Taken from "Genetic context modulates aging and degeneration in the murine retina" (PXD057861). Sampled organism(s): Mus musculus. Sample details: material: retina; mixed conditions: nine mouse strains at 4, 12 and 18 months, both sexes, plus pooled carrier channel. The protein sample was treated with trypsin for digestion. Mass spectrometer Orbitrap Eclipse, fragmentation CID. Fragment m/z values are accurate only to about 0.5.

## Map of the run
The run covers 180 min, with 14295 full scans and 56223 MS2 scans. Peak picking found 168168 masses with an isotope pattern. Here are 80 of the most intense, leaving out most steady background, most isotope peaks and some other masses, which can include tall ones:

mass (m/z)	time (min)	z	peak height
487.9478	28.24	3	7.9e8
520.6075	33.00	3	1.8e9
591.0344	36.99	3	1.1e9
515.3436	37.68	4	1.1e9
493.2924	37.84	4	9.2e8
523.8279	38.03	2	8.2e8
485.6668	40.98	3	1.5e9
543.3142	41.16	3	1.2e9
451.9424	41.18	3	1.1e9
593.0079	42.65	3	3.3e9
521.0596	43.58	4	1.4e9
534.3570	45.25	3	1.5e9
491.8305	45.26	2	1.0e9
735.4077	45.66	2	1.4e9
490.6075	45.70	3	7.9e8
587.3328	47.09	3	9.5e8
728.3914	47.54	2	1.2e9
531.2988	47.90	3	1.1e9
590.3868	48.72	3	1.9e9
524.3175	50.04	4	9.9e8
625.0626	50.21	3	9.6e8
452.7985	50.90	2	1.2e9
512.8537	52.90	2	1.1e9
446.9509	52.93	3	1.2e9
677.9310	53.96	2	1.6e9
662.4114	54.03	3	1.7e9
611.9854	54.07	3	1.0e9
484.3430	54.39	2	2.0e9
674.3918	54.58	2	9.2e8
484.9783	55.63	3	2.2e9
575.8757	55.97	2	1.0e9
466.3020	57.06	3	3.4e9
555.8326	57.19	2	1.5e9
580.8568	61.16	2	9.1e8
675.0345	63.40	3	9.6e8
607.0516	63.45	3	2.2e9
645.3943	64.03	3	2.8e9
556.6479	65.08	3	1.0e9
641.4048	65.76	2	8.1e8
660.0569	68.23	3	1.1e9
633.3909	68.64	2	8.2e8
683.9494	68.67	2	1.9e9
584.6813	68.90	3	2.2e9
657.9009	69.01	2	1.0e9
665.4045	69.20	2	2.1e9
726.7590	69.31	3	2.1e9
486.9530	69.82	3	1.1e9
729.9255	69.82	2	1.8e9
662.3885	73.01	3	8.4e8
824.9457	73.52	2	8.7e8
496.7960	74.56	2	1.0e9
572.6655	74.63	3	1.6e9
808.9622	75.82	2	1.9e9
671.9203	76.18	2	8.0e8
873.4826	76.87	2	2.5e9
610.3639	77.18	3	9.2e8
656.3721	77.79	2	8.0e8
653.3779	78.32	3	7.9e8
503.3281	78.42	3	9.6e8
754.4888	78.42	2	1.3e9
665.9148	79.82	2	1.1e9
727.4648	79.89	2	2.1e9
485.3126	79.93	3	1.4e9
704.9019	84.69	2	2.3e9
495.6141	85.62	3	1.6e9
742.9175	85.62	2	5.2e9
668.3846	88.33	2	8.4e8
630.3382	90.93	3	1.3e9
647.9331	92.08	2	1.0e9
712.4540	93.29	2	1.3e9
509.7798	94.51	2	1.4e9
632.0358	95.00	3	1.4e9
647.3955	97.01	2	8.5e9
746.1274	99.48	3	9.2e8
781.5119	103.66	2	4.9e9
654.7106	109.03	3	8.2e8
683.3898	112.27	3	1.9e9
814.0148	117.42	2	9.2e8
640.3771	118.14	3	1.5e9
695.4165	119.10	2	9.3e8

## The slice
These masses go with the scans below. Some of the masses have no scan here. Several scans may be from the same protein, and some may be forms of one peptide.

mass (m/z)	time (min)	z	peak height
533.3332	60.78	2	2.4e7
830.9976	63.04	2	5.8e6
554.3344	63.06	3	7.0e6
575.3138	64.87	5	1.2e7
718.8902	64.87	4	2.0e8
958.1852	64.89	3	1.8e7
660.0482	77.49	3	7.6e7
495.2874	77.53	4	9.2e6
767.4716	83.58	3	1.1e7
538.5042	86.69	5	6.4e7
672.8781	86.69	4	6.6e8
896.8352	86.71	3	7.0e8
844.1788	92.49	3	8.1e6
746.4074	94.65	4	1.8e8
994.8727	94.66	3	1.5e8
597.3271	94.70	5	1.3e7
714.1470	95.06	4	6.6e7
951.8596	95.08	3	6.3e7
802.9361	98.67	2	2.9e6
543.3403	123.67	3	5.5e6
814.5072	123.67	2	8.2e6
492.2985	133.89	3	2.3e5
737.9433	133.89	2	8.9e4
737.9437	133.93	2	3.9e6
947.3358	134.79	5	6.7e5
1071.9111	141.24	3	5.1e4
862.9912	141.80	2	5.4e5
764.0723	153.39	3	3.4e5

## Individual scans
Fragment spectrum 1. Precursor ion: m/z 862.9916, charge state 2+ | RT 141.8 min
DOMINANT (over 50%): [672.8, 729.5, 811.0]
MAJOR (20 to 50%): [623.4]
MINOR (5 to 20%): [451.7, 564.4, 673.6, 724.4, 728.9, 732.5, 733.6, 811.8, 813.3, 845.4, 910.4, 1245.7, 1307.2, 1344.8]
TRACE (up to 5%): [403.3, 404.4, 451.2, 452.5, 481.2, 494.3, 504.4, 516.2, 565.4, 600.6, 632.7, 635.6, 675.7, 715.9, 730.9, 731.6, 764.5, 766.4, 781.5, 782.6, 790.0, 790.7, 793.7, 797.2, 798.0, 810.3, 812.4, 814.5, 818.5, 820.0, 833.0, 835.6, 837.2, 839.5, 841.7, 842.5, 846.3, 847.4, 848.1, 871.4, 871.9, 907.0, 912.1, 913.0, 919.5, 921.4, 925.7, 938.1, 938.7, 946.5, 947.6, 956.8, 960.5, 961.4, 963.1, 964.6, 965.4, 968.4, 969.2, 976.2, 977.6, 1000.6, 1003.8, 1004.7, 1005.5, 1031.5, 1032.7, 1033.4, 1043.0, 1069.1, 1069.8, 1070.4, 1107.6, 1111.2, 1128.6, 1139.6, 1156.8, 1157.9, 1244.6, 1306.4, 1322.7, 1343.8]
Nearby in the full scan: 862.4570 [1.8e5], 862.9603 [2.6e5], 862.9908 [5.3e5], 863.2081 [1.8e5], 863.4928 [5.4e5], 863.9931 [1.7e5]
Hits:
1. (+304.21)-VSVEQIANVVLYS (more likely than not)
Protein: S-arrestin (Sag, P20443), if the peptide is right
Marked peaks: 404.4 -> b1; 481.2 -> y4; 960.5 -> b6; 961.4 -> b6+i; 1031.5 -> b7; 1128.6 -> b8-17; 1244.6 -> b9; 1343.8 -> b10

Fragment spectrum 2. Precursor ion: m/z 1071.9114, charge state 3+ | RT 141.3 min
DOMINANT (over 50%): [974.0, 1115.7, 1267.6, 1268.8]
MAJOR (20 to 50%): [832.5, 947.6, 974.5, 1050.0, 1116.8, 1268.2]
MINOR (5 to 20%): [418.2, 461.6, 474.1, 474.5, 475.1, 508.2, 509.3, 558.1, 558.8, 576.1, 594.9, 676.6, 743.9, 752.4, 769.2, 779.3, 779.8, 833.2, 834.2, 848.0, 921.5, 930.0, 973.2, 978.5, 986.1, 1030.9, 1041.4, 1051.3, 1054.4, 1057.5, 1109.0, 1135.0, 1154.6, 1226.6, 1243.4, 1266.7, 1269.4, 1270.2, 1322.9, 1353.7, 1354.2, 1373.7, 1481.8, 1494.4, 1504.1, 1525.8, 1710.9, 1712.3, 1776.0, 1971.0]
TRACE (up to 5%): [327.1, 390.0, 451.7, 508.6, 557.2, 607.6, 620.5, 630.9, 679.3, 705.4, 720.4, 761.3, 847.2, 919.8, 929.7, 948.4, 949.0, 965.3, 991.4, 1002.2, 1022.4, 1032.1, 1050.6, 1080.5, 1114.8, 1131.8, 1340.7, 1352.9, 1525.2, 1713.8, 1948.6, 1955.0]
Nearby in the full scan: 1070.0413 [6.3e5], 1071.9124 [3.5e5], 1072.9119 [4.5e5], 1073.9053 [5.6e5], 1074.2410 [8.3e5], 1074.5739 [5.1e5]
Hits:
1. (+304.21)-LLTFPDYLPC(+57.02)SVM(+15.99)LQPAPQDVGK(+304.21) (almost certain)
Protein: S-arrestin (Sag, P20443)
Marked peaks: 418.2 -> b1; 474.5 -> y6^2; 508.2 -> y2; 705.4 -> y4-17; 752.4 -> y11^2; 779.3 -> b4; 832.5 -> y5-18; 947.6 -> y6; 948.4 -> y6+i; 974.0 -> y15^2; 986.1 -> b14^2; 991.4 -> b6; 1030.9 -> y16^2; 1041.4 -> b15-18^2; 1050.0 -> b15^2; 1115.7 -> y8; 1116.8 -> y8+i; 1154.6 -> b7; 1226.6 -> y9-17; 1243.4 -> y9; 1267.6 -> b8; 1353.7 -> b21^2; 1710.9 -> b12; 1971.0 -> b14

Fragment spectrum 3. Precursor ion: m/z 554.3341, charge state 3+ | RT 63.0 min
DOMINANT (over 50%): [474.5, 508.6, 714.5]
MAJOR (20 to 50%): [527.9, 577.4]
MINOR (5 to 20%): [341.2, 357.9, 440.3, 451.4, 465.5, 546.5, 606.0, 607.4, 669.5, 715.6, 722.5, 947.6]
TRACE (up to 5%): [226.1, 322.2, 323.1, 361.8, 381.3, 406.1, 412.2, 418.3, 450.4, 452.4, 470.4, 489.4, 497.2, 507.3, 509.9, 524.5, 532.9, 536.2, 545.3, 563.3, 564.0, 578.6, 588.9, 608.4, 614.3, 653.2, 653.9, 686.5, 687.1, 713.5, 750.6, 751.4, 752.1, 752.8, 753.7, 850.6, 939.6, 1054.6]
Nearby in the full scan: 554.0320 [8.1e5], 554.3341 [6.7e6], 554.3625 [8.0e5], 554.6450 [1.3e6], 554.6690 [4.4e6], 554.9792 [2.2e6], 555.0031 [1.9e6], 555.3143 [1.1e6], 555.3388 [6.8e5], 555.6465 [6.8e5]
Relative to scan 2, this peptide measures about 1552.73 Da lighter. Recurring here: scan 2's y2, y6 and y6^2. Moved by the same mass, divided by the ion's charge: scan 2's b21^2 to 577.4 (b8^2 here).
Hits:
1. (+304.21)-LQPAPQDVGK(+304.21) (almost certain)
Protein: S-arrestin (Sag, P20443)
Marked peaks: 357.9 -> b4^2; 451.4 -> y1; 452.4 -> y1+i; 465.5 -> y6-18^2; 470.4 -> b6^2; 474.5 -> y6^2; 508.6 -> y2; 527.9 -> b7^2; 546.5 -> b2; 577.4 -> b8^2; 606.0 -> b9^2; 607.4 -> y3; 608.4 -> y3+i; 714.5 -> b4; 715.6 -> b4+i; 722.5 -> y4; 850.6 -> y5; 939.6 -> b6; 947.6 -> y6; 1054.6 -> b7

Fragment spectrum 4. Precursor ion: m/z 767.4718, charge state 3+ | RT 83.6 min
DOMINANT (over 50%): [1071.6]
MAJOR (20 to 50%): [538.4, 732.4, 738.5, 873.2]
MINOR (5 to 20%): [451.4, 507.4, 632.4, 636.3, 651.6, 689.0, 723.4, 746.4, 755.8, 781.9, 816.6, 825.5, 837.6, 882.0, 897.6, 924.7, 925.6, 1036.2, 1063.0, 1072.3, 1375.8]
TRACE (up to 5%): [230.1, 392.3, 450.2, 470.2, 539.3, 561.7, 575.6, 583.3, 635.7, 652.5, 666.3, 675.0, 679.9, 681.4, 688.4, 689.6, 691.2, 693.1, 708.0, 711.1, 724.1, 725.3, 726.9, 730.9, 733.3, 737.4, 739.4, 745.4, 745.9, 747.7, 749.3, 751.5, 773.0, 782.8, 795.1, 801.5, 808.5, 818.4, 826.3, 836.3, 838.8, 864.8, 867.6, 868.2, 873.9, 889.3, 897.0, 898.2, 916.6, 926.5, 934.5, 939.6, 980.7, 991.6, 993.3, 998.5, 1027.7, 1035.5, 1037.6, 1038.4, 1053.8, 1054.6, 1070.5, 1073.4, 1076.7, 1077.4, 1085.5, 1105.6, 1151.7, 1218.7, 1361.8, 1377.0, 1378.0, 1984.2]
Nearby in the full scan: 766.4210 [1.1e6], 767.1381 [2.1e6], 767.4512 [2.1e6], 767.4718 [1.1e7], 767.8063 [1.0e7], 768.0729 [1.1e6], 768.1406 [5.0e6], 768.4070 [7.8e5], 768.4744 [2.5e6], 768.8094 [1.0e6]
Hits:
1. (+304.21)-SDK(+304.21)PLNLSVSLSK(+304.21) (almost certain)
Protein: S-arrestin (Sag, P20443)
Marked peaks: 451.4 -> y1; 507.4 -> b2; 538.4 -> y2; 539.3 -> y2+i; 575.6 -> b5^2; 632.4 -> b6^2; 651.6 -> y3; 652.5 -> y3+i; 689.0 -> b7^2; 723.4 -> b8-18^2; 732.4 -> b8^2; 738.5 -> y4; 739.4 -> y4+i; 773.0 -> b9-18^2; 781.9 -> b9^2; 816.6 -> b10-18^2; 825.5 -> b10^2; 837.6 -> y5; 838.8 -> y5+i; 873.2 -> b11-18^2; 882.0 -> b11^2; 897.6 -> y11^2; 924.7 -> y6; 939.6 -> b3; 1151.7 -> y8; 1361.8 -> y10

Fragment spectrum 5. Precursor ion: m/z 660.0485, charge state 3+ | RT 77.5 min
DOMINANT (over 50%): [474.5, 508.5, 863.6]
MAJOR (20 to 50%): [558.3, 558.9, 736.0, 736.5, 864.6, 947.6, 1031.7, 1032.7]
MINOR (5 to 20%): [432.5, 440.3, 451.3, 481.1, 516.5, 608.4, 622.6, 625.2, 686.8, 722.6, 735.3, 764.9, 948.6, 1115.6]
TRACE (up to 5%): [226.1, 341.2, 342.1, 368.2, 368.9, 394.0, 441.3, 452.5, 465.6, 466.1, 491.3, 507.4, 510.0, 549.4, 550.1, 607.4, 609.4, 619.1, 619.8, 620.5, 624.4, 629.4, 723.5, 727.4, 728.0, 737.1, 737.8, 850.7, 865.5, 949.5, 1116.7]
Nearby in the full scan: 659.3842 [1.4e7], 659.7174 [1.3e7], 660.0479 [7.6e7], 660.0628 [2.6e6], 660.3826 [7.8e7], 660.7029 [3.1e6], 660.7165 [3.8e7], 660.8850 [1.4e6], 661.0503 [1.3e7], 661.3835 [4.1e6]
Compared with scan 3, this peptide measures about 317.14 Da heavier. Shared peaks include that scan's y1, y2, y3, y4, y6 and y6^2. Moved by the same mass, divided by the ion's charge: scan 3's b2 to 863.6 (b5 here), b4 to 1031.7 (b7 here), b4^2 to 516.5 (b7^2 here), b7^2 to 686.8 (b10^2 here), b8^2 to 736.0 (b11^2 here).
Hits:
1. (+304.21)-SVMLQPAPQDVGK(+304.21) (almost certain)
Protein: S-arrestin (Sag, P20443)
Marked peaks: 432.5 -> b5^2; 451.3 -> y1; 452.5 -> y1+i; 465.6 -> y6-18^2; 474.5 -> y6^2; 481.1 -> b6^2; 508.5 -> y2; 510.0 -> y7^2; 516.5 -> b7^2; 549.4 -> y8-18^2; 558.3 -> y8^2; 607.4 -> y3; 622.6 -> y9^2; 686.8 -> b10^2; 722.6 -> y4; 723.5 -> y4+i; 736.0 -> b11^2; 764.9 -> b12^2; 863.6 -> b5; 864.6 -> b5+i; 947.6 -> y6; 948.6 -> y6+i; 1031.7 -> b7; 1032.7 -> b7+i; 1115.6 -> y8; 1116.7 -> y8+i

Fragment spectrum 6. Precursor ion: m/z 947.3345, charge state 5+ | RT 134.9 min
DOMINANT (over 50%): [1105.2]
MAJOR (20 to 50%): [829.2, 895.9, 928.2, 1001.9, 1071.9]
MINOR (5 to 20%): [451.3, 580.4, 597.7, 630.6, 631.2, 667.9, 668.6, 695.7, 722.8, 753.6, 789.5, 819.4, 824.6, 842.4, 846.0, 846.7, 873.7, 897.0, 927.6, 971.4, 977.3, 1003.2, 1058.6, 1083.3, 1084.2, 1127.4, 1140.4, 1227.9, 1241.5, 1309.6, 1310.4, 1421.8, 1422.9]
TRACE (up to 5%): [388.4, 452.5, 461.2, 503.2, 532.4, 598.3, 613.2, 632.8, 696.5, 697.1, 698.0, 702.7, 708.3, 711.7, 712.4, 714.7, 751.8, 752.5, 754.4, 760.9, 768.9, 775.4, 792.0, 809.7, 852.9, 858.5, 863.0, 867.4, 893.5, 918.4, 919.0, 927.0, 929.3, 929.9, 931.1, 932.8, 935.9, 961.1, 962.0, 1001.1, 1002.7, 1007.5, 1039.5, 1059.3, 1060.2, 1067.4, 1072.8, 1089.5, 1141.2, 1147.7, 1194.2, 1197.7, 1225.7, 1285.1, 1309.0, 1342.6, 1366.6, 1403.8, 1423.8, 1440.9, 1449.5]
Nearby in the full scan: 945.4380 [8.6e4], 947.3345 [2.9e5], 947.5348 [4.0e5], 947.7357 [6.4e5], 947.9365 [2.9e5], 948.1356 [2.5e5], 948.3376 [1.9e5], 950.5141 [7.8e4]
Hits:
1. (+304.21)-IK(+304.21)VSVEQIANVVLYSSDYYVK(+304.21)PVASEETQEK(+304.21) (almost certain)
Protein: S-arrestin (Sag, P20443)
Marked peaks: 451.3 -> y1; 452.5 -> y1+i; 580.4 -> y2; 708.3 -> y3; 789.5 -> b9^2; 895.9 -> b11^2; 927.6 -> y11^2; 977.3 -> y12^2; 1001.9 -> b13^2; 1083.3 -> b14^2; 1225.7 -> y8; 1241.5 -> y16^2; 1403.8 -> y10-18; 1421.8 -> y10; 1422.9 -> y19^2

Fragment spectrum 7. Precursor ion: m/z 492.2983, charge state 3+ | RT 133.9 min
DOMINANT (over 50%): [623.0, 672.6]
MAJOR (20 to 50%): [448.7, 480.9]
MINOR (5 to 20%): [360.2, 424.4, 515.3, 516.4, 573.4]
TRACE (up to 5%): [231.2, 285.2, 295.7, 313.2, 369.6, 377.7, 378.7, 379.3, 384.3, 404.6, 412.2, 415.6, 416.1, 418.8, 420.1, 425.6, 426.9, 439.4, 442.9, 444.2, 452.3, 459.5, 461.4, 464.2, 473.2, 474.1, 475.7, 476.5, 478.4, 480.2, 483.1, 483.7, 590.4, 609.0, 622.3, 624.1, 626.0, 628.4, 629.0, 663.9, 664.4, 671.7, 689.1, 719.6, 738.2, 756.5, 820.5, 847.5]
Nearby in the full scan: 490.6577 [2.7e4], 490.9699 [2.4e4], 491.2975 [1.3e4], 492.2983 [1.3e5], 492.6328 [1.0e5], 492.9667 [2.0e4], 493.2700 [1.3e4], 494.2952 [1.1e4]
Hits:
1. (+304.21)-VSVEQIANVVL (highly likely)
Protein: S-arrestin (Sag, P20443)
Marked peaks: 231.2 -> y2; 424.4 -> b5^2; 480.9 -> b6^2; 515.3 -> y5; 516.4 -> b7^2; 590.4 -> b3; 623.0 -> b9^2; 628.4 -> y6; 672.6 -> b10^2; 756.5 -> y7; 847.5 -> b5

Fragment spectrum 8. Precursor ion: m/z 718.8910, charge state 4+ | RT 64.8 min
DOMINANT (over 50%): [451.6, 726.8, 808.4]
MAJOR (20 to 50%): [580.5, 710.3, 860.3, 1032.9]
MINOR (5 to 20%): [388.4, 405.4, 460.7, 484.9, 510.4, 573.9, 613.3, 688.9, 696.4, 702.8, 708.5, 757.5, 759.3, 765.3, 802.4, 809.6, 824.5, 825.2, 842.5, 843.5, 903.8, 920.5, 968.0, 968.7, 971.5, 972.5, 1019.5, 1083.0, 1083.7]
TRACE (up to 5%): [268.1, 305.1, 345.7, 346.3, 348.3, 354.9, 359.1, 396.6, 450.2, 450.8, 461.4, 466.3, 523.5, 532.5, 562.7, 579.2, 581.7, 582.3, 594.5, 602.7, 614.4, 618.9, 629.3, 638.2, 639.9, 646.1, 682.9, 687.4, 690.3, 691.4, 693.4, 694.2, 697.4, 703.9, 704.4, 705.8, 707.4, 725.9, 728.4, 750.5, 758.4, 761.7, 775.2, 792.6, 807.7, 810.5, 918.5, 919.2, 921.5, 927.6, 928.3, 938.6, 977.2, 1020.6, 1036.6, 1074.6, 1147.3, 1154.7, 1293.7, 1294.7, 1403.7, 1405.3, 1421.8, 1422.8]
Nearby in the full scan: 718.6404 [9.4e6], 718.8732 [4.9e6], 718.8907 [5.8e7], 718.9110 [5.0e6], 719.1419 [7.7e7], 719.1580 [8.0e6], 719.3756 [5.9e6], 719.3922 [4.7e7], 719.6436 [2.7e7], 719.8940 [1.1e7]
Compared with scan 6, this peptide measures about 1860.10 Da lighter. Recurring here: scan 6's y1, y2, y3, y10 and y11^2.
Hits:
1. (+304.21)-SSDYYVK(+304.21)PVASEETQEK(+304.21) (almost certain)
Protein: S-arrestin (Sag, P20443)
Marked peaks: 354.9 -> y3^2; 405.4 -> y4^2; 451.6 -> y1; 461.4 -> b2-18; 510.4 -> b6^2; 580.5 -> y2; 581.7 -> y2+i; 594.5 -> b3; 613.3 -> y8^2; 691.4 -> y3-17; 702.8 -> y10-18^2 or y10-17^2; 708.5 -> y3; 726.8 -> b7^2; 757.5 -> b4; 758.4 -> b4+i; 775.2 -> b8^2; 824.5 -> b9^2; 860.3 -> b10^2; 903.8 -> b11^2; 920.5 -> b5; 927.6 -> y11^2; 938.6 -> y5; 968.0 -> b12^2 or y12-18^2; 1019.5 -> b6; 1020.6 -> b6+i; 1032.9 -> b13^2; 1083.0 -> b14^2; 1147.3 -> b15^2; 1421.8 -> y10; 1422.8 -> y10+i

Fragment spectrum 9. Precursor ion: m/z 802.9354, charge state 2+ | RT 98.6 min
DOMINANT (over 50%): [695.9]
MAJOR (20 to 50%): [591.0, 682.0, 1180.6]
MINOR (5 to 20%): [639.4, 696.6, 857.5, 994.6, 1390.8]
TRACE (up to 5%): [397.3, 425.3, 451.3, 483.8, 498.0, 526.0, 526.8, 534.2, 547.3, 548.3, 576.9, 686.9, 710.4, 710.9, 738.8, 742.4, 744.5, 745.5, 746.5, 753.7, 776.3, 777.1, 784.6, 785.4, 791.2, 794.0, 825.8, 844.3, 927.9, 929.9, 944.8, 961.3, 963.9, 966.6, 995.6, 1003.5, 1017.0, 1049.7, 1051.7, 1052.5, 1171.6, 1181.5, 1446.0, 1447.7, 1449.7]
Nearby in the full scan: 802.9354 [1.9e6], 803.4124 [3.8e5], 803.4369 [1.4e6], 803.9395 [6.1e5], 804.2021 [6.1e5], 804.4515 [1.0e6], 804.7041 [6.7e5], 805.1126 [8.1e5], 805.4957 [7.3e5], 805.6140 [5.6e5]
Hits:
1. (+304.21)-EIYFHGEPIPV (almost certain)
Protein: S-arrestin (Sag, P20443)
Marked peaks: 498.0 -> b5^2; 591.0 -> b7^2; 639.4 -> b8^2; 686.9 -> b9-18^2; 695.9 -> b9^2; 710.4 -> b3; 744.5 -> b10^2; 794.0 -> parent-18^2; 857.5 -> b4; 966.6 -> a5; 994.6 -> b5; 995.6 -> b5+i; 1051.7 -> b6; 1180.6 -> b7; 1181.5 -> b7+i; 1390.8 -> b9

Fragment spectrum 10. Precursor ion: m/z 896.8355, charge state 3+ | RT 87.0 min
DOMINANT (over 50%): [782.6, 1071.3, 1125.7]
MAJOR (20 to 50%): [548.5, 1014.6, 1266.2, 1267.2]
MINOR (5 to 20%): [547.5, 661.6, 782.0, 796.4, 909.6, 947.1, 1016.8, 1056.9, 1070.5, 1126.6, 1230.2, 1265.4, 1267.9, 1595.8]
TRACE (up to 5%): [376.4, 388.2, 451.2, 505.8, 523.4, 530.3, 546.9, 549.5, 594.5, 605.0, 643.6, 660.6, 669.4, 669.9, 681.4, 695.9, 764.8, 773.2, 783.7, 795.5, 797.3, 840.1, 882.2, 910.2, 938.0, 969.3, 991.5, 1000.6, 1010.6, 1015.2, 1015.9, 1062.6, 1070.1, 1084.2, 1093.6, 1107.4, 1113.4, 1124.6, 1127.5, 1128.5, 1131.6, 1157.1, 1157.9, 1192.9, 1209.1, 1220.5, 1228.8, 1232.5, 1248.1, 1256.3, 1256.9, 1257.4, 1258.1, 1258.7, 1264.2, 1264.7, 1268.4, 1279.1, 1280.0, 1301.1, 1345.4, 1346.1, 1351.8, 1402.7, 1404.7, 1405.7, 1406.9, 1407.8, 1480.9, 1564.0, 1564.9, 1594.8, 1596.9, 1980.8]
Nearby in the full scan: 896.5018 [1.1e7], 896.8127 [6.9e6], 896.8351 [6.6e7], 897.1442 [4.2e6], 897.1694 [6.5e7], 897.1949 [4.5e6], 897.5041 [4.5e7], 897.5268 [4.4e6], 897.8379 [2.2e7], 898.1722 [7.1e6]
Hits:
1. (+304.21)-AFASDITDPEEDK(+304.21)IPK(+304.21) (almost certain)
Protein: S-arrestin (Sag, P20443)
Marked peaks: 523.4 -> b2; 547.5 -> y4^2; 548.5 -> y2; 549.5 -> y2+i; 594.5 -> b3; 605.0 -> y5^2; 661.6 -> y3; 681.4 -> b4; 782.6 -> y8^2; 796.4 -> b5; 797.3 -> b5+i; 840.1 -> y9^2; 909.6 -> b6; 947.1 -> y11^2; 1010.6 -> b7; 1014.6 -> b13^2; 1071.3 -> b14^2; 1125.7 -> b8; 1126.6 -> b8+i; 1157.1 -> y15^2; 1351.8 -> b10; 1564.0 -> y8; 1564.9 -> y8+i; 1595.8 -> b12; 1596.9 -> b12+i

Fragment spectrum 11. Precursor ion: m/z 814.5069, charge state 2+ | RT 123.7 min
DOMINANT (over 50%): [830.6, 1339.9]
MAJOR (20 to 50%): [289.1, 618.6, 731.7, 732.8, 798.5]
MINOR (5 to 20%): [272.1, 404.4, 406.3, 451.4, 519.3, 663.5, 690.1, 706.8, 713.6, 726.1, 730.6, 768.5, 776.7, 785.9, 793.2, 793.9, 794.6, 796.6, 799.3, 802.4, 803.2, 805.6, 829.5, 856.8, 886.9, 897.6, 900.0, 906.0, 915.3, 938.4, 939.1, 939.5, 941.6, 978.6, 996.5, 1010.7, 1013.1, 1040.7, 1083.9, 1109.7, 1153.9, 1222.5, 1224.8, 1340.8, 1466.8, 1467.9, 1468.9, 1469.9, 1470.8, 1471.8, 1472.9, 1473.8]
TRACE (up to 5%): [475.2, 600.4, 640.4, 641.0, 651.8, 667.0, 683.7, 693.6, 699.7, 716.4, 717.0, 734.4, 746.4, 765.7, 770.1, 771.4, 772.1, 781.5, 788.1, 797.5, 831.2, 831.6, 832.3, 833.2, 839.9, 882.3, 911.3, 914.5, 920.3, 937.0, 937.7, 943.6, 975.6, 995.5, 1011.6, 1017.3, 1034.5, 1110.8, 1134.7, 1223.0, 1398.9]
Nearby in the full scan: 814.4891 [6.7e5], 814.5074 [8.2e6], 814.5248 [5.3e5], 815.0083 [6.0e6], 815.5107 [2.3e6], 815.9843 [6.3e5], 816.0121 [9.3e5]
Hits:
1. (+304.21)-TLVLVPLLAN(+0.98)NR (almost certain)
Protein: S-arrestin (Sag, P20443)
Marked peaks: 272.1 -> y2-17; 289.1 -> y2; 404.4 -> y3; 406.3 -> b1; 475.2 -> y4; 519.3 -> b2; 600.4 -> b3-18; 618.6 -> b3; 713.6 -> b4-18; 731.7 -> b4; 732.8 -> b4+i; 781.5 -> y7-17; 798.5 -> y7; 805.6 -> parent-18^2; 830.6 -> b5; 897.6 -> y8; 1010.7 -> y9; 1011.6 -> y9+i; 1040.7 -> b7; 1109.7 -> y10; 1110.8 -> y10+i; 1153.9 -> b8; 1224.8 -> b9; 1339.9 -> b10; 1340.8 -> b10+i

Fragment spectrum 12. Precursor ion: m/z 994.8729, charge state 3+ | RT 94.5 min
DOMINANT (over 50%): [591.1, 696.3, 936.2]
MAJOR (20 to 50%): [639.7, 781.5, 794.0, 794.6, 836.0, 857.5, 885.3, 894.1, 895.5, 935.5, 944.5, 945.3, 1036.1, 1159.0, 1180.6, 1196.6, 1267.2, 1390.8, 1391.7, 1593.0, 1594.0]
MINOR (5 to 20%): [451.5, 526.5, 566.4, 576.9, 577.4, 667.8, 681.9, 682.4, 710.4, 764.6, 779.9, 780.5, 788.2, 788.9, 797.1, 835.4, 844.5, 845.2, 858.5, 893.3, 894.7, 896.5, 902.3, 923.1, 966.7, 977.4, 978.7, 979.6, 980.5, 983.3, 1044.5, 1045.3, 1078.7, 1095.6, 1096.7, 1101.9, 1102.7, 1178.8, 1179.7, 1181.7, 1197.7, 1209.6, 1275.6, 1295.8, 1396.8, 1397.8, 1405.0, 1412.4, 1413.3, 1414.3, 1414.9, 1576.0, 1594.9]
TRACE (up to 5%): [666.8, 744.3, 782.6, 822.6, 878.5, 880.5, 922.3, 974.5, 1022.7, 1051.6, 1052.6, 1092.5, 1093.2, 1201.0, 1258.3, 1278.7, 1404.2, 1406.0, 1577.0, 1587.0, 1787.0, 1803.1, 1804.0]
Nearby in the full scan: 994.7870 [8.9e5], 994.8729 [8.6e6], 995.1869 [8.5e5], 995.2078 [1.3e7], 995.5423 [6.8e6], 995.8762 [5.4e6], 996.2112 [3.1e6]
Relative to scan 9, this peptide measures about 1377.74 Da heavier. The peaks in common include scan 9's b3, b4, b6, b7, b7^2, b9 and b9^2.
Hits:
1. (+304.21)-EIYFHGEPIPVTVTVTNNTDK(+304.21) (almost certain)
Protein: S-arrestin (Sag, P20443)
Marked peaks: 451.5 -> y1; 526.5 -> b6^2; 566.4 -> y2; 591.1 -> b7^2; 682.4 -> a3; 696.3 -> b9^2; 710.4 -> b3; 781.5 -> y4; 782.6 -> y4+i; 794.0 -> b11^2; 797.1 -> y12^2; 835.4 -> b12-18^2; 844.5 -> b12^2 or y13-18^2; 857.5 -> b4; 858.5 -> b4+i; 878.5 -> y5-17; 894.1 -> b13^2; 895.5 -> y5; 896.5 -> y5+i; 902.3 -> y14^2; 935.5 -> b14-18^2; 944.5 -> b14^2; 966.7 -> y15^2; 1044.5 -> b16^2; 1051.6 -> b6; 1095.6 -> y7; 1096.7 -> y7+i; 1101.9 -> b17^2; 1159.0 -> b18^2; 1179.7 -> y8-17; 1180.6 -> b7; 1181.7 -> b7+i; 1196.6 -> y8; 1197.7 -> y8+i; 1209.6 -> b19^2 or y19-18^2; 1278.7 -> y9-17; 1295.8 -> y9; 1390.8 -> b9; 1391.7 -> b9+i; 1396.8 -> y10; 1397.8 -> y10+i; 1593.0 -> y12; 1594.0 -> y12+i; 1787.0 -> b13; 1803.1 -> y14; 1804.0 -> y14+i

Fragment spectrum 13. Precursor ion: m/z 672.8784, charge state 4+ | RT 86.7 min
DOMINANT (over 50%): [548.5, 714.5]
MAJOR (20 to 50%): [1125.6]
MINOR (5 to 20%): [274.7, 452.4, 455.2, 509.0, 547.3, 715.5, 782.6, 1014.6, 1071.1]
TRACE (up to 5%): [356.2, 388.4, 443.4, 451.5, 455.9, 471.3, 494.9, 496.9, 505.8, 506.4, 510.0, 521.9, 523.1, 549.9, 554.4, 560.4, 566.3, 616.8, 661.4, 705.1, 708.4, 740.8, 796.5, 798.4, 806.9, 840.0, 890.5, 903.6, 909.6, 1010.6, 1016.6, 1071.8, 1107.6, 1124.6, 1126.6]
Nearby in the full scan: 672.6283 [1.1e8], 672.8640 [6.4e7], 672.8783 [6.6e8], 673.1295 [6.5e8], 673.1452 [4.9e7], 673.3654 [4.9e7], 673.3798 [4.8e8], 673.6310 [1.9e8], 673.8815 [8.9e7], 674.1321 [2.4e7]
The same neutral mass as scan 10, at another charge and at about the same time. Shared peaks include scan 10's b7, b8, b13^2, b14^2, y2, y3, y8^2 and y9^2.
Hits:
1. (+304.21)-AFASDITDPEEDK(+304.21)IPK(+304.21) (almost certain)
Protein: S-arrestin (Sag, P20443)
Marked peaks: 274.7 -> y2^2; 451.5 -> y1; 548.5 -> y2; 661.4 -> y3; 740.8 -> b11^2; 782.6 -> y8^2; 796.5 -> b5; 840.0 -> y9^2; 909.6 -> b6; 1010.6 -> b7; 1014.6 -> b13^2; 1071.1 -> b14^2; 1125.6 -> b8; 1126.6 -> b8+i

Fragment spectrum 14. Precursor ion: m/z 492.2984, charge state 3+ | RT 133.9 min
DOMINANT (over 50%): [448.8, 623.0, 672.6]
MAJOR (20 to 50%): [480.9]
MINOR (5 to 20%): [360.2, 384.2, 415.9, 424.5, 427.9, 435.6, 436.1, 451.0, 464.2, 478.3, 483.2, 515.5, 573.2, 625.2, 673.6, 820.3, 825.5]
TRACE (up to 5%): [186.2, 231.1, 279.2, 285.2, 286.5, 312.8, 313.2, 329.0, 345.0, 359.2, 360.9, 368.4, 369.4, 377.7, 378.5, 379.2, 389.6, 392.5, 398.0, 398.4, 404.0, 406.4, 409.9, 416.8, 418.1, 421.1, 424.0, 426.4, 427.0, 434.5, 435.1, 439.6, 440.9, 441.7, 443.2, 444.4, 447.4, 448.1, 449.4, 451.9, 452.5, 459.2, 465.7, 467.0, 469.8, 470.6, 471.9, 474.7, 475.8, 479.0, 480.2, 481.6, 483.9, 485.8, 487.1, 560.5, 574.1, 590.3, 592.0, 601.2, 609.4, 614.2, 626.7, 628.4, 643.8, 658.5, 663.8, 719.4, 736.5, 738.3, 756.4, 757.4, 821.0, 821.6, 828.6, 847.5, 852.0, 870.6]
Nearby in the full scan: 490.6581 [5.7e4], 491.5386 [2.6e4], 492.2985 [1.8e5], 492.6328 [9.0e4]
The same precursor as scan 7 and at about the same time. Shared peaks include scan 7's b5, b6^2, b9^2, b10^2, y2, y5, y6 and y7.
Hits:
1. (+304.21)-VSVEQIANVVL (highly likely)
Protein: S-arrestin (Sag, P20443)
Marked peaks: 231.1 -> y2; 360.2 -> b4^2; 480.9 -> b6^2; 515.5 -> y5; 590.3 -> b3; 623.0 -> b9^2; 628.4 -> y6; 672.6 -> b10^2; 719.4 -> b4; 756.4 -> y7; 757.4 -> y7+i; 847.5 -> b5

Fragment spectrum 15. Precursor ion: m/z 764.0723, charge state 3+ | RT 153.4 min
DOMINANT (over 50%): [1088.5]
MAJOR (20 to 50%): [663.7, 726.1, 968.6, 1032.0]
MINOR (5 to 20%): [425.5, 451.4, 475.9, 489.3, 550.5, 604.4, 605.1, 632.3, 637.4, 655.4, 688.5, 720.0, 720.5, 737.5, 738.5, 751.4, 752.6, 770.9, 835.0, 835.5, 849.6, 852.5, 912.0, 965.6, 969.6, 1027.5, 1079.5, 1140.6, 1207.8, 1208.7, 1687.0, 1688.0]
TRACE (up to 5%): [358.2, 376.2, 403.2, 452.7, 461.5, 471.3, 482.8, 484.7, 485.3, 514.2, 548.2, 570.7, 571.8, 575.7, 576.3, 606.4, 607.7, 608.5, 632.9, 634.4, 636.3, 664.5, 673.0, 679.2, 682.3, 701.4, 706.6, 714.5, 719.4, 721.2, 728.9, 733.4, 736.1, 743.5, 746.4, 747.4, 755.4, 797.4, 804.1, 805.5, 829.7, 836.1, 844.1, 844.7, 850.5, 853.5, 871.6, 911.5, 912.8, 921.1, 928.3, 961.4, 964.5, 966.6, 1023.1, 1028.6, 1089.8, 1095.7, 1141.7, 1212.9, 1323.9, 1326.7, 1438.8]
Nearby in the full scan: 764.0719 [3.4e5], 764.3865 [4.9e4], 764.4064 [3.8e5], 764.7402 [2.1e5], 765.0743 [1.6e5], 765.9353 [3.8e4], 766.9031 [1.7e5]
Hits:
1. (+304.21)-LGDNTYPFLLTFPDYLP (highly likely)
Protein: S-arrestin (Sag, P20443)
Marked peaks: 489.3 -> y4-18; 604.4 -> y5; 663.7 -> b9^2; 720.0 -> b10^2; 733.4 -> y6-18; 751.4 -> y6; 805.5 -> b5; 835.0 -> b12-18^2; 852.5 -> y7; 853.5 -> y7+i; 965.6 -> y8; 966.6 -> y8+i; 968.6 -> b6; 969.6 -> b6+i; 1032.0 -> b15^2; 1079.5 -> b16-18^2 or b16-17^2; 1088.5 -> b16^2; 1207.8 -> y10-18; 1208.7 -> y10-18+i; 1438.8 -> b10; 1687.0 -> b12; 1688.0 -> b12+i

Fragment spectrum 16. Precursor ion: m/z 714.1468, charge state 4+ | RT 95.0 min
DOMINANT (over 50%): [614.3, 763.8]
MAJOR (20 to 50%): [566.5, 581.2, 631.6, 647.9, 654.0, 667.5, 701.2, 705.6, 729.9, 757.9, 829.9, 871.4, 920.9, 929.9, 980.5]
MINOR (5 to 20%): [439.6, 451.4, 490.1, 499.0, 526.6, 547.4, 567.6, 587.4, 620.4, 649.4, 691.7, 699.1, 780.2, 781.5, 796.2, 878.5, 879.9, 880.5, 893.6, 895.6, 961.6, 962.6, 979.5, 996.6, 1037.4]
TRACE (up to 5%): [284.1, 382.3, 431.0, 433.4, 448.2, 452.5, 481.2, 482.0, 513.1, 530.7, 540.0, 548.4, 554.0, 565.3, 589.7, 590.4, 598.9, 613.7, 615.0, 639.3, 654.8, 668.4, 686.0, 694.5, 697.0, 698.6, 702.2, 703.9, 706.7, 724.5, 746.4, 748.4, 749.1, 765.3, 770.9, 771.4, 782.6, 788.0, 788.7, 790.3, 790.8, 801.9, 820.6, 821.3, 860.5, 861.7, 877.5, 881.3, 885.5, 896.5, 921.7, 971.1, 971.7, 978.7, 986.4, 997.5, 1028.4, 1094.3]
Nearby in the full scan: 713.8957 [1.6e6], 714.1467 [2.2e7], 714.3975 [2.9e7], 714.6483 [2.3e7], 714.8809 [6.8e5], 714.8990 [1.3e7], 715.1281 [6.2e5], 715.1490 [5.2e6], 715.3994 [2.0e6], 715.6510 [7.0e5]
Against scan 12, the neutral mass is about 129.04 Da lighter. Shared peaks include scan 12's y1, y2, y4 and y5. Moved by the same mass, divided by the ion's charge: scan 12's b7^2 to 526.6 (b6^2 here), b9^2 to 631.6 (b8^2 here), b11^2 to 729.9 (b10^2 here), b13^2 to 829.9 (b12^2 here), b14^2 to 879.9 (b13^2 here).
Hits:
1. (+304.21)-IYFHGEPIPVTVTVTNNTDK(+304.21) (almost certain)
Protein: S-arrestin (Sag, P20443)
Marked peaks: 451.4 -> y1; 452.5 -> y1+i; 499.0 -> y6^2; 526.6 -> b6^2; 566.5 -> y2; 567.6 -> y2+i; 631.6 -> b8^2; 667.5 -> y3; 668.4 -> y3+i; 699.1 -> y10^2; 729.9 -> b10^2; 780.2 -> b11^2; 781.5 -> y4; 782.6 -> y4+i; 829.9 -> b12^2; 877.5 -> y5-18; 878.5 -> y5-17; 879.9 -> b13^2; 895.6 -> y5; 896.5 -> y5+i; 920.9 -> b14-18^2; 929.9 -> b14^2; 980.5 -> b15^2; 996.6 -> y6; 997.5 -> y6+i; 1037.4 -> b16^2

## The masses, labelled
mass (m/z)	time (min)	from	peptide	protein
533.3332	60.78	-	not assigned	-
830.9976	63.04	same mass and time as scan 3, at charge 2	(+304.21)-LQPAPQDVGK(+304.21)	Sag
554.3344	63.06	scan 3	(+304.21)-LQPAPQDVGK(+304.21)	Sag
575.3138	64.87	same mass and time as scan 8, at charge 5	(+304.21)-SSDYYVK(+304.21)PVASEETQEK(+304.21)	Sag
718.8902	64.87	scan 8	(+304.21)-SSDYYVK(+304.21)PVASEETQEK(+304.21)	Sag
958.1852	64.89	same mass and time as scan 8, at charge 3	(+304.21)-SSDYYVK(+304.21)PVASEETQEK(+304.21)	Sag
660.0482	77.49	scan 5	(+304.21)-SVMLQPAPQDVGK(+304.21)	Sag
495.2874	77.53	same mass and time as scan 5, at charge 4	(+304.21)-SVMLQPAPQDVGK(+304.21)	Sag
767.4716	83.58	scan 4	(+304.21)-SDK(+304.21)PLNLSVSLSK(+304.21)	Sag
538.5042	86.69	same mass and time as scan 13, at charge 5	(+304.21)-AFASDITDPEEDK(+304.21)IPK(+304.21)	Sag
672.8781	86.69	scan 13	(+304.21)-AFASDITDPEEDK(+304.21)IPK(+304.21)	Sag
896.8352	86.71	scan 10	(+304.21)-AFASDITDPEEDK(+304.21)IPK(+304.21)	Sag
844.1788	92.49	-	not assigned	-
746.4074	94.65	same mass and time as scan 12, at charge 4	(+304.21)-EIYFHGEPIPVTVTVTNNTDK(+304.21)	Sag
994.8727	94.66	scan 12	(+304.21)-EIYFHGEPIPVTVTVTNNTDK(+304.21)	Sag
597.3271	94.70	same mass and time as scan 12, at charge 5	(+304.21)-EIYFHGEPIPVTVTVTNNTDK(+304.21)	Sag
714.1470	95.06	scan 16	(+304.21)-IYFHGEPIPVTVTVTNNTDK(+304.21)	Sag
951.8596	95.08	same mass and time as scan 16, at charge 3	(+304.21)-IYFHGEPIPVTVTVTNNTDK(+304.21)	Sag
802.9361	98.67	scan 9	(+304.21)-EIYFHGEPIPV	Sag
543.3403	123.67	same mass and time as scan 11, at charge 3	(+304.21)-TLVLVPLLAN(+0.98)NR	Sag
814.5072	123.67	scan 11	(+304.21)-TLVLVPLLAN(+0.98)NR	Sag
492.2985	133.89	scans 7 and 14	(+304.21)-VSVEQIANVVL	Sag
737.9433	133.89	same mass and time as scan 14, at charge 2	(+304.21)-VSVEQIANVVL	Sag
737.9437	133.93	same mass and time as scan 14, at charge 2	(+304.21)-VSVEQIANVVL	Sag
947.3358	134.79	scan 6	(+304.21)-IK(+304.21)VSVEQIANVVLYSSDYYVK(+304.21)PVASEETQEK(+304.21)	Sag
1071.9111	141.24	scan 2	(+304.21)-LLTFPDYLPC(+57.02)SVM(+15.99)LQPAPQDVGK(+304.21)	Sag
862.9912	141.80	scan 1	(+304.21)-VSVEQIANVVLYS (uncertain)	Sag, if the peptide is right
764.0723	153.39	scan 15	(+304.21)-LGDNTYPFLLTFPDYLP	Sag

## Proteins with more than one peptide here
- Scans 2, 3, 4, 5, 6, 7, 8, 9, 10, 11, 12, 13, 14, 15 and 16: 13 peptides of S-arrestin (Sag, P20443). These scans cover residues 112-142, 152-167, 200-233, 238-268 and 278-289 of its 403 residues. Scan 1 may belong here too.